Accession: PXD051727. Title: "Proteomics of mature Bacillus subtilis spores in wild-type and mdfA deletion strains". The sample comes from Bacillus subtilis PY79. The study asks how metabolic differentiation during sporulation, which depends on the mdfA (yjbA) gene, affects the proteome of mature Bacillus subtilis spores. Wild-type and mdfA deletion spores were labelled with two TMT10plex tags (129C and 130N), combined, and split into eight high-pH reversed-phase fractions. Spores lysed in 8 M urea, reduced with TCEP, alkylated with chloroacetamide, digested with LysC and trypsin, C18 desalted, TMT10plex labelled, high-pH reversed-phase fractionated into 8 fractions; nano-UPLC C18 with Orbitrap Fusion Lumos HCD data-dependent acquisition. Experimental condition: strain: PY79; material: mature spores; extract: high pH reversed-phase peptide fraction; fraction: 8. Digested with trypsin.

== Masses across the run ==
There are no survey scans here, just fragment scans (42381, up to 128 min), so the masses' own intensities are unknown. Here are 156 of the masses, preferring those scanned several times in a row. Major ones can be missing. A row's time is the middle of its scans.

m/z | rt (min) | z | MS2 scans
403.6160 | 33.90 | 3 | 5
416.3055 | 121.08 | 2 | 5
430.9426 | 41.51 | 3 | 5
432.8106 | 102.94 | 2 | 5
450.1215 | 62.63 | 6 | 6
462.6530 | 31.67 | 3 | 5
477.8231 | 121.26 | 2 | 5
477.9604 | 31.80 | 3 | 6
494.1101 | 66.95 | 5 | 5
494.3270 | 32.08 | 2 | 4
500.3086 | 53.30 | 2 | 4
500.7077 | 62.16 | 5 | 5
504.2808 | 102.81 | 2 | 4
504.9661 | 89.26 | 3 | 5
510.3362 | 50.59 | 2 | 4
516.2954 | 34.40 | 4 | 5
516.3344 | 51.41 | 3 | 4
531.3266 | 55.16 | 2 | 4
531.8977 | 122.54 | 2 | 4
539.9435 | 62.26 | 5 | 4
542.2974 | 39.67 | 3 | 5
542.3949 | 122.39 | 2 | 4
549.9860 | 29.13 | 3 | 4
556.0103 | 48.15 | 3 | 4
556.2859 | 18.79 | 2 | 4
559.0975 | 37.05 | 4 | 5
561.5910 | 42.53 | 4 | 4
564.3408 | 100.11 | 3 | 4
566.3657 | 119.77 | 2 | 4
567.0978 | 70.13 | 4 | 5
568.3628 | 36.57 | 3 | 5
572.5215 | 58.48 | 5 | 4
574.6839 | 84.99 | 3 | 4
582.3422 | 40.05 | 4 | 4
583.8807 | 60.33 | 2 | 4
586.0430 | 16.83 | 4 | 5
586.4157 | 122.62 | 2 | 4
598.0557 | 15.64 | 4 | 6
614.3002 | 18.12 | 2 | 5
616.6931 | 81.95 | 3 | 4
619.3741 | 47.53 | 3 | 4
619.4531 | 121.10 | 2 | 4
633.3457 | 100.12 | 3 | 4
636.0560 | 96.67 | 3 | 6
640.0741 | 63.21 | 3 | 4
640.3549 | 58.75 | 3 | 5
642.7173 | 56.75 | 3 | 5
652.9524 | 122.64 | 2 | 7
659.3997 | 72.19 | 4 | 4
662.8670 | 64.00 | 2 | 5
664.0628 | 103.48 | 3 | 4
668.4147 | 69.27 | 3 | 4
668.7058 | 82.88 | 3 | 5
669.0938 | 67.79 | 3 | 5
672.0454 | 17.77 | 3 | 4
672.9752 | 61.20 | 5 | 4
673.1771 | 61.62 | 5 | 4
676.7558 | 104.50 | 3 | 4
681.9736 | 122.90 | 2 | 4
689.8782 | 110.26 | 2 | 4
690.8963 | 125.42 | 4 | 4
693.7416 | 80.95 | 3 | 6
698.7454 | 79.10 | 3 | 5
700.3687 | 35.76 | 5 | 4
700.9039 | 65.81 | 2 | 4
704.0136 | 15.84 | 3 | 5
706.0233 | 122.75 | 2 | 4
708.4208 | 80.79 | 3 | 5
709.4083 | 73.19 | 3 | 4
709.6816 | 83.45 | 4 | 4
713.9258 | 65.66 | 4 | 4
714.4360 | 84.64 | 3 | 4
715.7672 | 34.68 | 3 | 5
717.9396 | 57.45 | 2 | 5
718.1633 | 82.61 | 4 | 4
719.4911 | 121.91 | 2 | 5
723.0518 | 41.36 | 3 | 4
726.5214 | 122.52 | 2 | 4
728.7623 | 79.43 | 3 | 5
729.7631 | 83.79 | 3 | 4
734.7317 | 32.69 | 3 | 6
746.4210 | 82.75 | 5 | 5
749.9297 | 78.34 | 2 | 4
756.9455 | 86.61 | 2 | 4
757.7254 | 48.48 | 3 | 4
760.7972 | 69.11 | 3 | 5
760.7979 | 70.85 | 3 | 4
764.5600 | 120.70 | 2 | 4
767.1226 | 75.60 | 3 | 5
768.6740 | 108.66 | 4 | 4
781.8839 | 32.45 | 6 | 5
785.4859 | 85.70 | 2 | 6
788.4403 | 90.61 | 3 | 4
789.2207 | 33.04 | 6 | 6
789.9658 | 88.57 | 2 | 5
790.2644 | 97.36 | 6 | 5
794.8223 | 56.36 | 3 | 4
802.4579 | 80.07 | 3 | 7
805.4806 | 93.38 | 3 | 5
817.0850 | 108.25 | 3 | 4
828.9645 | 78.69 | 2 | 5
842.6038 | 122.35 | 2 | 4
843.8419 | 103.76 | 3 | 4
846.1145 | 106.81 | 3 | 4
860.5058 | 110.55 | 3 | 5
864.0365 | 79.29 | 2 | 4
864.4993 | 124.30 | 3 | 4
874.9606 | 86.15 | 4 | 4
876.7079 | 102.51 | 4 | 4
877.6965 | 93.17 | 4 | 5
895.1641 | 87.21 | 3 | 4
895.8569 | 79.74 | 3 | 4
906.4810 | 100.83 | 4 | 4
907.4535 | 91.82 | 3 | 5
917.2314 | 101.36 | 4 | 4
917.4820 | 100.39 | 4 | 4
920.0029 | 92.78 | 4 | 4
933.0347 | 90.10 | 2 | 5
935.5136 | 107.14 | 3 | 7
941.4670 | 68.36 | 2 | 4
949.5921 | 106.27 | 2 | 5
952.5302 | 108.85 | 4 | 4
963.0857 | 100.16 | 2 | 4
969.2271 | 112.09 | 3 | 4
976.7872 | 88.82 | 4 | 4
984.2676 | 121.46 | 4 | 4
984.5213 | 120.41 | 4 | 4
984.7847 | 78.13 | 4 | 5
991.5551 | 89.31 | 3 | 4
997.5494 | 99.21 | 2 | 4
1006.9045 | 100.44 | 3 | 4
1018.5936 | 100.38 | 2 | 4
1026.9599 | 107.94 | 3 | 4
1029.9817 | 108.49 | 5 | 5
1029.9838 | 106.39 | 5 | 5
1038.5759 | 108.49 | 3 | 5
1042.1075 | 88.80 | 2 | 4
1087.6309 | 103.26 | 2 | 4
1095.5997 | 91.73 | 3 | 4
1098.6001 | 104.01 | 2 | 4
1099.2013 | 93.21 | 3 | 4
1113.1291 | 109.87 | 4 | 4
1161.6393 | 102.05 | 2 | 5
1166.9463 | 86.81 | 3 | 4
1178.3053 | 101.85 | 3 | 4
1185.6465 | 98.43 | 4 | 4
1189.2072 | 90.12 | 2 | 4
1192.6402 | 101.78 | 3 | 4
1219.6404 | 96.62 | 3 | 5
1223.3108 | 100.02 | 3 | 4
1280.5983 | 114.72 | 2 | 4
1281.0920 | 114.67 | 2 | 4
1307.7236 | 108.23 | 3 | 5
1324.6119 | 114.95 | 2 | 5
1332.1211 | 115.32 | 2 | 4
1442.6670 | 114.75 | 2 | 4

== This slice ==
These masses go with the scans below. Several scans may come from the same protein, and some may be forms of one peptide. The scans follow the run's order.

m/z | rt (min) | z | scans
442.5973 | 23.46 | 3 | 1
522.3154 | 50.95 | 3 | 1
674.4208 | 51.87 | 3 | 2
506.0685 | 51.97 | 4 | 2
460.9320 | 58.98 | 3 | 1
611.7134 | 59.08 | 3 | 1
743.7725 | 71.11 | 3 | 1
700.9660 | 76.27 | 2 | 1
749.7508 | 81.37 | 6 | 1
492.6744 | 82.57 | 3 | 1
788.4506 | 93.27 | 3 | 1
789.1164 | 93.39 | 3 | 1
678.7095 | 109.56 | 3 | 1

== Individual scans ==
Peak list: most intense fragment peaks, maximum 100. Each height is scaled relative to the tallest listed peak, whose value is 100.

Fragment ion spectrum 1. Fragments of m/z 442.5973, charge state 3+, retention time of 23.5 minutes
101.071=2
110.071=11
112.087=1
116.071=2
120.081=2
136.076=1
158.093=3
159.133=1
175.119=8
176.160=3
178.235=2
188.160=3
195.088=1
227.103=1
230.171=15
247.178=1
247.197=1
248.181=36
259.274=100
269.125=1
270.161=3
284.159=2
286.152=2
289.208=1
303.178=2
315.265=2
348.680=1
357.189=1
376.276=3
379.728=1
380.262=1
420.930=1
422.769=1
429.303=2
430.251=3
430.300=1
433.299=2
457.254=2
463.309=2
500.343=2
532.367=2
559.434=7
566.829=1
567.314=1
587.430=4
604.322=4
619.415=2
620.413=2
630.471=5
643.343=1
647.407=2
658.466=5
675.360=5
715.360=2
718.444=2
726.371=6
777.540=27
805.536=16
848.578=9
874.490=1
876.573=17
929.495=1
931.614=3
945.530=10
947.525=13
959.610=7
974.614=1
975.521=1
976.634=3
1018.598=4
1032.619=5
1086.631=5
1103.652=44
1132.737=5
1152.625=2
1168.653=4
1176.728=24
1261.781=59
Assignment: [+229.1629]-K[+229.1629]AFAM[+15.9949]QR (very high)
Assigned peaks:
| m/z | ion |
|---|---|
| 175.119 | y1 |
| 303.178 | y2 |
| 587.430 | b1 |
| 658.466 | b2 |
| 805.536 | b3 |
| 876.573 | b4 |
| 158.093 | y1-17 |
| 286.152 | y2-17 |
| 457.254 | y4-64 |
| 604.322 | y5-64 |
| 675.360 | y6-64 |
| 959.610 | b5-64 |
| 559.434 | a1 |
| 630.471 | a2 |
| 777.540 | a3 |
| 848.578 | a4 |
| 101.071 | imm Q |
| 112.087 | imm R-17 |
| 120.081 | imm F |
| 230.171 | cleaved tag |

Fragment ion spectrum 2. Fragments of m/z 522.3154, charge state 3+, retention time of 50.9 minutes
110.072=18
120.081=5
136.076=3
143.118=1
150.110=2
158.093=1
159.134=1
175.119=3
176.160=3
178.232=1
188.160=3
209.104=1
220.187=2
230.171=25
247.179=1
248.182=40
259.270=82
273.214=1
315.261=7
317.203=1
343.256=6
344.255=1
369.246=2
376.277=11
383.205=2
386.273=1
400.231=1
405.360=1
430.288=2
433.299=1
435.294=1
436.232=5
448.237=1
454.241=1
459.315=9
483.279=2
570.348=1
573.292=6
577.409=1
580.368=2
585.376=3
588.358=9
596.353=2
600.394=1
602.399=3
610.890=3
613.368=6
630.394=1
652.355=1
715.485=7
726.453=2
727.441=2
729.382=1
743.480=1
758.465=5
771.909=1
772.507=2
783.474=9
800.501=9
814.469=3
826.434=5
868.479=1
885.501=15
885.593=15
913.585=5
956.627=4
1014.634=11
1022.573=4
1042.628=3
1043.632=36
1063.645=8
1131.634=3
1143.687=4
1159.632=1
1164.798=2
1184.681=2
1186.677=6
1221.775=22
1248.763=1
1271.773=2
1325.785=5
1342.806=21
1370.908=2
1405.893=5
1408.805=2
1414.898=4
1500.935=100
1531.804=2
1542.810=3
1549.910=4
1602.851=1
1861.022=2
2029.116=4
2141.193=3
Assignment: [+229.1629]-RPFLGIEM[+15.9949]K[+229.1629] (high)
Assigned peaks:
| m/z | ion |
|---|---|
| 376.277 | y1 |
| 652.355 | y3 |
| 386.273 | b1 |
| 630.394 | b3 |
| 743.480 | b4 |
| 800.501 | b5 |
| 913.585 | b6 |
| 1042.628 | b7 |
| 459.315 | y2-64 |
| 588.358 | y3-64 |
| 758.465 | y5-64 |
| 613.368 | b3-17 |
| 726.453 | b4-17 |
| 783.474 | b5-17 |
| 602.399 | a3 |
| 715.485 | a4 |
| 772.507 | a5 |
| 885.593 | a6 |
| 1014.634 | a7 |
| 120.081 | imm F |
| 230.171 | cleaved tag |

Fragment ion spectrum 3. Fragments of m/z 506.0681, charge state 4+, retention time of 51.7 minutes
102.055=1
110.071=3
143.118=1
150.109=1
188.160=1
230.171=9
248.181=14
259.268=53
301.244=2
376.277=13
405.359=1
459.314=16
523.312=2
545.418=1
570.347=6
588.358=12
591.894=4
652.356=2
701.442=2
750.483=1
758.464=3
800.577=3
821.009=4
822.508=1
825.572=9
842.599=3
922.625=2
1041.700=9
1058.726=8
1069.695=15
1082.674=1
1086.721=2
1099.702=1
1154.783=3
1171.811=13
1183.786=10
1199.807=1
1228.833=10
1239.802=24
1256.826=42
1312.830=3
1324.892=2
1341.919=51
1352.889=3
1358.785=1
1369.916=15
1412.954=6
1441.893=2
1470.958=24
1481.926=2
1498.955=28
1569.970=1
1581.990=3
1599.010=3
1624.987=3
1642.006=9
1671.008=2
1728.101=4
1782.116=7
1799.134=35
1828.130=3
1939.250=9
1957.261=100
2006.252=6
Against scan 2, the neutral mass is about 456.32 Da heavier. Recurring here: that scan's y1 and y3. Moved by the same mass: that scan's b1 to 842.599 (b3 here), b3 to 1086.721 (b5 here), b4 to 1199.807 (b6 here), b5 to 1256.826 (b7 here), b6 to 1369.916 (b8 here).
Assignment: [+229.1629]-VK[+229.1629]RPFLGIEM[+15.9949]K[+229.1629] (very high)
Assigned peaks:
| m/z | ion |
|---|---|
| 376.277 | y1 |
| 523.312 | y2 |
| 652.356 | y3 |
| 842.599 | b3 |
| 1086.721 | b5 |
| 1199.807 | b6 |
| 1256.826 | b7 |
| 1369.916 | b8 |
| 1498.955 | b9 |
| 459.314 | y2-64 |
| 588.358 | y3-64 |
| 701.442 | y4-64 |
| 758.464 | y5-64 |
| 825.572 | b3-17 |
| 922.625 | b4-17 |
| 1069.695 | b5-17 |
| 591.894 | b6-17^2 |
| 1239.802 | b7-17 |
| 1352.889 | b8-17 |
| 1481.926 | b9-17 |
| 1581.990 | b10-64 |
| 301.244 | a1 |
| 1058.726 | a5 |
| 1171.811 | a6 |
| 1228.833 | a7 |
| 1341.919 | a8 |
| 1470.958 | a9 |
| 102.055 | imm E |
| 230.171 | cleaved tag |

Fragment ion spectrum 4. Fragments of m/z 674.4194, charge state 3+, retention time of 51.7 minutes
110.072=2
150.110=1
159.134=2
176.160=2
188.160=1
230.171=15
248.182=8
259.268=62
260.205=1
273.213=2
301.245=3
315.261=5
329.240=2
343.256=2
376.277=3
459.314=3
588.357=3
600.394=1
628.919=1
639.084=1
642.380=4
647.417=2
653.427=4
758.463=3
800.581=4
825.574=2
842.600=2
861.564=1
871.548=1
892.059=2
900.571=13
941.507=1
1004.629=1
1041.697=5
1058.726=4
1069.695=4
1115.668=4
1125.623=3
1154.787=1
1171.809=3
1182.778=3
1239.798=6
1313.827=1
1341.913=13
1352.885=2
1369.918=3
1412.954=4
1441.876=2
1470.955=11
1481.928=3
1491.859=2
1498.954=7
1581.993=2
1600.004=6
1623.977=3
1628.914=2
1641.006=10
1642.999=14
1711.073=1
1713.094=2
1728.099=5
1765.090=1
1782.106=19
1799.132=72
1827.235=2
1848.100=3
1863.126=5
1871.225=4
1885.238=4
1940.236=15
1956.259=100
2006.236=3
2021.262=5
The same neutral mass as scan 3, at another charge and at about the same time. Shared peaks include scan 3's b3, b8, b9 and y1.
Assignment: [+229.1629]-VK[+229.1629]RPFLGIEM[+15.9949]K[+229.1629] (high)
Assigned peaks:
| m/z | ion |
|---|---|
| 376.277 | y1 |
| 329.240 | b1 |
| 842.600 | b3 |
| 628.919 | b7^2 |
| 1369.918 | b8 |
| 1498.954 | b9 |
| 459.314 | y2-64 |
| 588.357 | y3-64 |
| 758.463 | y5-64 |
| 871.548 | y6-64 |
| 1115.668 | y8-64 |
| 825.574 | b3-17 |
| 1069.695 | b5-17 |
| 1182.778 | b6-17 |
| 1239.798 | b7-17 |
| 1352.885 | b8-17 |
| 1481.928 | b9-17 |
| 1581.993 | b10-64 |
| 301.245 | a1 |
| 1341.913 | a8 |
| 1470.955 | a9 |
| 2021.262 | parent |
| 230.171 | cleaved tag |

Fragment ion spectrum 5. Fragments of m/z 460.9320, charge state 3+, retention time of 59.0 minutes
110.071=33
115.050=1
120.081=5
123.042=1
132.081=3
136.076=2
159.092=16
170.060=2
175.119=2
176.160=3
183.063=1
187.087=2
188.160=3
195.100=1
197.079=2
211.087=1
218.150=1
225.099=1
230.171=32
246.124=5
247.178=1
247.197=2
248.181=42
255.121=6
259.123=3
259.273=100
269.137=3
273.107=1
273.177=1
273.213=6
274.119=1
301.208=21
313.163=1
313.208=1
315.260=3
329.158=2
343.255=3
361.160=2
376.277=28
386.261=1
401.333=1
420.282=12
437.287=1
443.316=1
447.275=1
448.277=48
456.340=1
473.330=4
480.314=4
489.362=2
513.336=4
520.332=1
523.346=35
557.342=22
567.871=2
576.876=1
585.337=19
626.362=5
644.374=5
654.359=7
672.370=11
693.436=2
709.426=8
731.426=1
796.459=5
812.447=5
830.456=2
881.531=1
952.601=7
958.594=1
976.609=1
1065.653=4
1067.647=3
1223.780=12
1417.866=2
Assignment: [+229.1629]-AFHSWFK[+229.1629] (very high)
Assigned peaks:
| m/z | ion |
|---|---|
| 376.277 | y1 |
| 523.346 | y2 |
| 709.426 | y3 |
| 796.459 | y4 |
| 301.208 | b1 |
| 448.277 | b2 |
| 585.337 | b3 |
| 672.370 | b4 |
| 654.359 | b4-18 |
| 273.213 | a1 |
| 420.282 | a2 |
| 557.342 | a3 |
| 644.374 | a4 |
| 225.099 | int HS |
| 246.124 | int SW-28 |
| 274.119 | int SW |
| 110.071 | imm H |
| 120.081 | imm F |
| 159.092 | imm W |
| 230.171 | cleaved tag |

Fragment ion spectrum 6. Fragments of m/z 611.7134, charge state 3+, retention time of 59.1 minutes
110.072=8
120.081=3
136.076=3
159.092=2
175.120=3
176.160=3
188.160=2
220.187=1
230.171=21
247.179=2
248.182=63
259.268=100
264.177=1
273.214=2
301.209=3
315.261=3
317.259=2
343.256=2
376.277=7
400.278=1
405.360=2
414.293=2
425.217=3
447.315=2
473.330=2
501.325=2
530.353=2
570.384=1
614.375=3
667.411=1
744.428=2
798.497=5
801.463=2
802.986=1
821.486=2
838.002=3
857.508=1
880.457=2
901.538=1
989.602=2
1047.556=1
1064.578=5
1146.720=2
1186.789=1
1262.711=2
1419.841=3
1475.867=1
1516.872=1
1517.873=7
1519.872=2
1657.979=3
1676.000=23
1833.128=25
Assignment: [+229.1629]-ALSWGLENK[+229.1629]K[+229.1629] (high)
Assigned peaks:
| m/z | ion |
|---|---|
| 376.277 | y1 |
| 1146.720 | y6 |
| 1419.841 | y8 |
| 301.209 | b1 |
| 414.293 | b2 |
| 501.325 | b3 |
| 744.428 | b5 |
| 857.508 | b6 |
| 273.214 | a1 |
| 473.330 | a3 |
| 1833.128 | parent |
| 159.092 | imm W |
| 230.171 | cleaved tag |

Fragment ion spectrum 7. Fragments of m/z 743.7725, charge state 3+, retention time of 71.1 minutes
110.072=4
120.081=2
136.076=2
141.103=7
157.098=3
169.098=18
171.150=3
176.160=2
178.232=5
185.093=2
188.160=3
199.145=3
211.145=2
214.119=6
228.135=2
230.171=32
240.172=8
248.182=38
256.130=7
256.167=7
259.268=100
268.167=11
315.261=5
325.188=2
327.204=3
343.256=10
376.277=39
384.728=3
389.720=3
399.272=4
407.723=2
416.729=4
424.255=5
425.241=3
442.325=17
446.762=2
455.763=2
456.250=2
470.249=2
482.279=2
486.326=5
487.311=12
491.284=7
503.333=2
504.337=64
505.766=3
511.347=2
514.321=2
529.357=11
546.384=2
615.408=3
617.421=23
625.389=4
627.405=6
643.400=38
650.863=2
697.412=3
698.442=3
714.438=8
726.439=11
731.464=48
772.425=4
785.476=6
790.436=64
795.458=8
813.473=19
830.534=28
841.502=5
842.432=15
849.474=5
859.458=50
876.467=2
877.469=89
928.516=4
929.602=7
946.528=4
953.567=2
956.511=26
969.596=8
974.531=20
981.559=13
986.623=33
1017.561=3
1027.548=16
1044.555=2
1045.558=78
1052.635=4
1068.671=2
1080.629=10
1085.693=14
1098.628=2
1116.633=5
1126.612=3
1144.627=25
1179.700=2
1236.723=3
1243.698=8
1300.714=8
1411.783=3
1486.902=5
Assignment: [+229.1629]-IVSNM[+15.9949]SPAVVGVVNIQK[+229.1629] (very high)
Assigned peaks:
| m/z | ion |
|---|---|
| 376.277 | y1 |
| 504.337 | y2 |
| 617.421 | y3 |
| 731.464 | y4 |
| 830.534 | y5 |
| 929.602 | y6 |
| 986.623 | y7 |
| 1085.693 | y8 |
| 343.256 | b1 |
| 442.325 | b2 |
| 529.357 | b3 |
| 643.400 | b4 |
| 790.436 | b5 |
| 877.469 | b6 |
| 1045.558 | b8 |
| 1144.627 | b9 |
| 1243.698 | b10 |
| 1300.714 | b11 |
| 486.326 | y2-18 |
| 487.311 | y2-17 |
| 714.438 | y4-17 |
| 969.596 | y7-17 |
| 1068.671 | y8-17 |
| 511.347 | b3-18 |
| 625.389 | b4-18 |
| 726.439 | b5-64 |
| 772.425 | b5-18 |
| 813.473 | b6-64 |
| 859.458 | b6-18 |
| 956.511 | b7-18 |
| 981.559 | b8-64 |
| 1027.548 | b8-18 |
| 1080.629 | b9-64 |
| 1126.612 | b9-18 |
| 1179.700 | b10-64 |
| 1236.723 | b11-64 |
| 315.261 | a1 |
| 615.408 | a4 |
| 849.474 | a6 |
| 1017.561 | a8 |
| 1116.633 | a9 |
| 141.103 | int PA-28 |
| 157.098 | int VG |
| 169.098 | int PA |
| 171.150 | int VV-28 |
| 185.093 | int SP |
| 199.145 | int VV |
| 214.119 | int VN |
| 228.135 | int NI |
| 256.130 | int SPA |
| 256.167 | int VVG |
| 268.167 | int PAV |
| 327.204 | int VNI |
| 424.255 | int PAVVG |
| 230.171 | cleaved tag |

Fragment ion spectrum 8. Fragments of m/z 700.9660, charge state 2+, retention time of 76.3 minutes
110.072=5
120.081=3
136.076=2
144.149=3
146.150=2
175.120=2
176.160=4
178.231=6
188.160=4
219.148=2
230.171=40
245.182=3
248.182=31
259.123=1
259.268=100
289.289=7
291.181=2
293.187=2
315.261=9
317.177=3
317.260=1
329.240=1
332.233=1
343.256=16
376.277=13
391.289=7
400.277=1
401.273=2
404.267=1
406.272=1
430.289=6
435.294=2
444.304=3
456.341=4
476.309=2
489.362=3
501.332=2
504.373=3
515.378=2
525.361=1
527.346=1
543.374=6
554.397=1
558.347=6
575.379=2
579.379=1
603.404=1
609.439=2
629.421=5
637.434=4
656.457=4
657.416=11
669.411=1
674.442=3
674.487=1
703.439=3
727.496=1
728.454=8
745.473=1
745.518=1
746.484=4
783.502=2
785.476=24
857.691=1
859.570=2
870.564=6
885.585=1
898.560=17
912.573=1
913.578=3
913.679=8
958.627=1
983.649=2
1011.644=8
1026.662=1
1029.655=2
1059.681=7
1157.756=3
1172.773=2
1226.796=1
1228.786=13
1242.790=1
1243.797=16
Assignment: [+229.1629]-LSLLAGQIK[+229.1629] (very high)
Assigned peaks:
| m/z | ion |
|---|---|
| 376.277 | y1 |
| 489.362 | y2 |
| 674.442 | y4 |
| 343.256 | b1 |
| 430.289 | b2 |
| 543.374 | b3 |
| 656.457 | b4 |
| 727.496 | b5 |
| 912.573 | b7 |
| 657.416 | y4-17 |
| 728.454 | y5-17 |
| 525.361 | b3-18 |
| 315.261 | a1 |
| 515.378 | a3 |
| 230.171 | cleaved tag |

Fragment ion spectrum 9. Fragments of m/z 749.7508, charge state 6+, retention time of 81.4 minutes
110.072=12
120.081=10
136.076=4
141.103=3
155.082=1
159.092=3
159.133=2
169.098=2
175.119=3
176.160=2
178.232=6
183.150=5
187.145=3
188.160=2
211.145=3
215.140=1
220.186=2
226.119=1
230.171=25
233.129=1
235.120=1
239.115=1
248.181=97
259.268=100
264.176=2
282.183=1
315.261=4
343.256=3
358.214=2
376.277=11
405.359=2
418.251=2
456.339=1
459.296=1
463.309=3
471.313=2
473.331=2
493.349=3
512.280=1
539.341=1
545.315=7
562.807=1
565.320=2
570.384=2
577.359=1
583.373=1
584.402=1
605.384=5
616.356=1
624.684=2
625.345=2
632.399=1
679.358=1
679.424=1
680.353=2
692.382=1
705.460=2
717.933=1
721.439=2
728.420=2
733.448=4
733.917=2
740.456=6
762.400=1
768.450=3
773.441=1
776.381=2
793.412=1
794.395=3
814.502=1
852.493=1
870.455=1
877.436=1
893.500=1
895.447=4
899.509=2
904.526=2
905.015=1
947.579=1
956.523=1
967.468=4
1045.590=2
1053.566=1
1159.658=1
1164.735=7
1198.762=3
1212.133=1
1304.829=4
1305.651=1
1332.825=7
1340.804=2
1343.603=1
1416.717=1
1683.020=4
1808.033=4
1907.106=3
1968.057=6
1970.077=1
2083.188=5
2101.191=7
Assignment: unidentified

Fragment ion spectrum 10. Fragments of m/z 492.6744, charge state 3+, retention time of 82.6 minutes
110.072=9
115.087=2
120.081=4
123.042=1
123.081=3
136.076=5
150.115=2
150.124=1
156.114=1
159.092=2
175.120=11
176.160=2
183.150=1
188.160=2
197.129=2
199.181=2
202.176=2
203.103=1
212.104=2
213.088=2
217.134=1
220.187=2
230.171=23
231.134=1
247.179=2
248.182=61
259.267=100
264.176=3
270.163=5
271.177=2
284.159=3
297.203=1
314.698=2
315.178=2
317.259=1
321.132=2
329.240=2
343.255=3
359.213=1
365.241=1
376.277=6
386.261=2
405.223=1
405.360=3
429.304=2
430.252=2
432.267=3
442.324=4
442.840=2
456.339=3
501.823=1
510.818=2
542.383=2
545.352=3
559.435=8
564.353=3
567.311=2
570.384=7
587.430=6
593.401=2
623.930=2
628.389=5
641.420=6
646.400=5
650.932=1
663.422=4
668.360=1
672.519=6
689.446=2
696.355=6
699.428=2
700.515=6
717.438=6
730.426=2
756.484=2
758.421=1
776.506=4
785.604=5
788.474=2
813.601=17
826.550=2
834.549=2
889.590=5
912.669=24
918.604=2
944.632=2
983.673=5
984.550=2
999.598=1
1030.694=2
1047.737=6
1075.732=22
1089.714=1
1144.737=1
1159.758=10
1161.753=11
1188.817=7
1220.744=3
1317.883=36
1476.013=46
Assignment: [+229.1629]-K[+229.1629]LLVYLLR (very high)
Assigned peaks:
| m/z | ion |
|---|---|
| 175.120 | y1 |
| 564.353 | y4 |
| 663.422 | y5 |
| 776.506 | y6 |
| 889.590 | y7 |
| 297.203 | y7^3 |
| 587.430 | b1 |
| 700.515 | b2 |
| 813.601 | b3 |
| 912.669 | b4 |
| 1075.732 | b5 |
| 1188.817 | b6 |
| 271.177 | y2-17 |
| 646.400 | y5-17 |
| 559.435 | a1 |
| 672.519 | a2 |
| 785.604 | a3 |
| 1047.737 | a5 |
| 1476.013 | parent |
| 136.076 | imm Y |
| 230.171 | cleaved tag |

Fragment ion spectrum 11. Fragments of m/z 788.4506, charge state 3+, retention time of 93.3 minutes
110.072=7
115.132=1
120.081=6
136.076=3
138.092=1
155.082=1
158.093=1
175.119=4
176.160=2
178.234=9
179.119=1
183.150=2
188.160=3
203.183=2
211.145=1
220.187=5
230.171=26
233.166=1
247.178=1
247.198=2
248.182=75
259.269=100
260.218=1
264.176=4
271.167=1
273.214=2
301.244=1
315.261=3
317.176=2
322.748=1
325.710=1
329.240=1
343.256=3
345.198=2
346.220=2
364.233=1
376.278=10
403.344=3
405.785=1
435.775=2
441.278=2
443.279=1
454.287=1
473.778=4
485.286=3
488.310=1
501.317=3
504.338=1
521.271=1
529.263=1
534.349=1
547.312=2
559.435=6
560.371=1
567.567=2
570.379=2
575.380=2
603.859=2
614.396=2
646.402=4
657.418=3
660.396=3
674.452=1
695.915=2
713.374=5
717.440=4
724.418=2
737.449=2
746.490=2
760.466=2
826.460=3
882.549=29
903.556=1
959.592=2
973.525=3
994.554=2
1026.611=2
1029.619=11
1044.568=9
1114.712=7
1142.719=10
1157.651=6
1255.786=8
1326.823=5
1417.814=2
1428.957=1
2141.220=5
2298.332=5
Assignment: [+229.1629]-K[+229.1629]M[+15.9949]PDFLIAFLNNPVNR (high)
Assigned peaks:
| m/z | ion |
|---|---|
| 175.119 | y1 |
| 485.286 | y4 |
| 713.374 | y6 |
| 826.460 | y7 |
| 973.525 | y8 |
| 1044.568 | y9 |
| 1157.651 | y10 |
| 1417.814 | y12 |
| 473.778 | b4^2 |
| 547.312 | b5^2 |
| 603.859 | b6^2 |
| 660.396 | b7^2 |
| 695.915 | b8^2 |
| 158.093 | y1-17 |
| 717.440 | b2-17 |
| 882.549 | b4-64 |
| 1029.619 | b5-64 |
| 1255.786 | b7-64 |
| 1326.823 | b8-64 |
| 559.435 | a1 |
| 120.081 | imm F |
| 230.171 | cleaved tag |

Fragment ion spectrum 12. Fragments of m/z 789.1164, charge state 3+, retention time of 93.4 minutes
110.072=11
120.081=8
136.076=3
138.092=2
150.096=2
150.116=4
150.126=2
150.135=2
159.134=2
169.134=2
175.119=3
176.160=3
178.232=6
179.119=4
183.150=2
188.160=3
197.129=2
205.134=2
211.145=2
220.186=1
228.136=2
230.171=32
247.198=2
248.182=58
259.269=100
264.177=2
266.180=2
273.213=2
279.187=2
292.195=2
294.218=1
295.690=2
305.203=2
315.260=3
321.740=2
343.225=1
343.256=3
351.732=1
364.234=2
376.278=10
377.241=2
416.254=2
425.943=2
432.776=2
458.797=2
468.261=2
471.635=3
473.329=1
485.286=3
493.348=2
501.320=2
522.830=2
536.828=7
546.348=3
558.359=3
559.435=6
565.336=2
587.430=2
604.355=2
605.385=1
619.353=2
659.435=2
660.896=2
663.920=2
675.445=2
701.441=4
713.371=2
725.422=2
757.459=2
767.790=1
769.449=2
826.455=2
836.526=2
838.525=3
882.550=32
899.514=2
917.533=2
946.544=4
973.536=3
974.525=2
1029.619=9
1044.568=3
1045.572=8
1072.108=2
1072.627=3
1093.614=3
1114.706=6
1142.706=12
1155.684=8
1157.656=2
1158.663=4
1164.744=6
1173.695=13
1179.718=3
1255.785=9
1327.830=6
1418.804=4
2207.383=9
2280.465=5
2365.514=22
Assignment: [+229.1629]-K[+229.1629]M[+15.9949]PDFLIAFLNNPVNR via the M+2 peak (high)
Assigned peaks:
| m/z | ion |
|---|---|
| 175.119 | y1 |
| 485.286 | y4 |
| 713.371 | y6 |
| 826.455 | y7 |
| 1044.568 | y9 |
| 1157.656 | y10 |
| 587.430 | b1 |
| 294.218 | b1^2 |
| 946.544 | b4 |
| 1093.614 | b5 |
| 769.449 | b9^2 |
| 468.261 | y4-17 |
| 882.550 | b4-64 |
| 1029.619 | b5-64 |
| 1142.706 | b6-64 |
| 1255.785 | b7-64 |
| 559.435 | a1 |
| 120.081 | imm F |
| 230.171 | cleaved tag |
| 1045.572 | y9 13C |
| 1158.663 | y10 13C |

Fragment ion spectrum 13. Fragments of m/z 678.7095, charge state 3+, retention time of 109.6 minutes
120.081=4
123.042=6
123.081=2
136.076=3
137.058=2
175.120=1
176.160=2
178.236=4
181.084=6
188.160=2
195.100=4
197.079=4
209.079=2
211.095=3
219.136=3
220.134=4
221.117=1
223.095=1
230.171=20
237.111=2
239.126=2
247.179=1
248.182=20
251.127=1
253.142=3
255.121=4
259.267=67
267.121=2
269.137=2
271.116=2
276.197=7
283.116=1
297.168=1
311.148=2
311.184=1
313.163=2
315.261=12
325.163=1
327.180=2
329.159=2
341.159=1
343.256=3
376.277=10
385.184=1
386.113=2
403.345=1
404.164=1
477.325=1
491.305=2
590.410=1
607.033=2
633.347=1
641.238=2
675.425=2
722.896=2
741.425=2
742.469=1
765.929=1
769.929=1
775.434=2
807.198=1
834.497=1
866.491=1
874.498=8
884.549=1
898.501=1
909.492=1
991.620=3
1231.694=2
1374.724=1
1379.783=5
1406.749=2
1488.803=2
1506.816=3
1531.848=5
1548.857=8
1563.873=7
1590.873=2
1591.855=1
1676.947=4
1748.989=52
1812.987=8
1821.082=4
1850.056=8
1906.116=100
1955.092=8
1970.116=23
Assignment: no peptide assigned

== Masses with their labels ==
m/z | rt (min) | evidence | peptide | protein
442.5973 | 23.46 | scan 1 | [+229.1629]-K[+229.1629]AFAM[+15.9949]QR | pabB
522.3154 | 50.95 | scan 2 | [+229.1629]-RPFLGIEM[+15.9949]K[+229.1629] | yyxA
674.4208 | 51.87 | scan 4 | [+229.1629]-VK[+229.1629]RPFLGIEM[+15.9949]K[+229.1629] | yyxA
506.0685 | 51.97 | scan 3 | [+229.1629]-VK[+229.1629]RPFLGIEM[+15.9949]K[+229.1629] | yyxA
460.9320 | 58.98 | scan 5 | [+229.1629]-AFHSWFK[+229.1629] | pabB
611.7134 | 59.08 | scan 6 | [+229.1629]-ALSWGLENK[+229.1629]K[+229.1629] | yobI
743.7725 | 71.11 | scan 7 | [+229.1629]-IVSNM[+15.9949]SPAVVGVVNIQK[+229.1629] | yyxA
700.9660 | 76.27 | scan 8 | [+229.1629]-LSLLAGQIK[+229.1629] | yobI
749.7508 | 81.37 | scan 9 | not assigned | -
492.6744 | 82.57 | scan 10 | [+229.1629]-K[+229.1629]LLVYLLR | yobI
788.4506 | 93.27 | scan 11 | [+229.1629]-K[+229.1629]M[+15.9949]PDFLIAFLNNPVNR | yobI
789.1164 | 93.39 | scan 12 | [+229.1629]-K[+229.1629]M[+15.9949]PDFLIAFLNNPVNR via the M+2 peak | yobI
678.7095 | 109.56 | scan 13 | not assigned | -

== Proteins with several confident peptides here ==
- Scans 1 and 5: 2 peptides of Aminodeoxychorismate synthase component 1 (pabB, P28820). These scans cover residues 79-85 and 452-458 of its 470 residues.
- Scans 2, 3, 4 and 7: 3 peptides of Uncharacterized serine protease YyxA (yyxA, P39668). These scans cover residues 81-97 and 292-302 of its 400 residues.
- Scans 6, 8, 10, 11 and 12: 4 peptides of Uncharacterized membrane protein YobI (yobI, O34784). These scans cover residues 48-57, 588-595, 932-947 and 1127-1135 of its 1201 residues.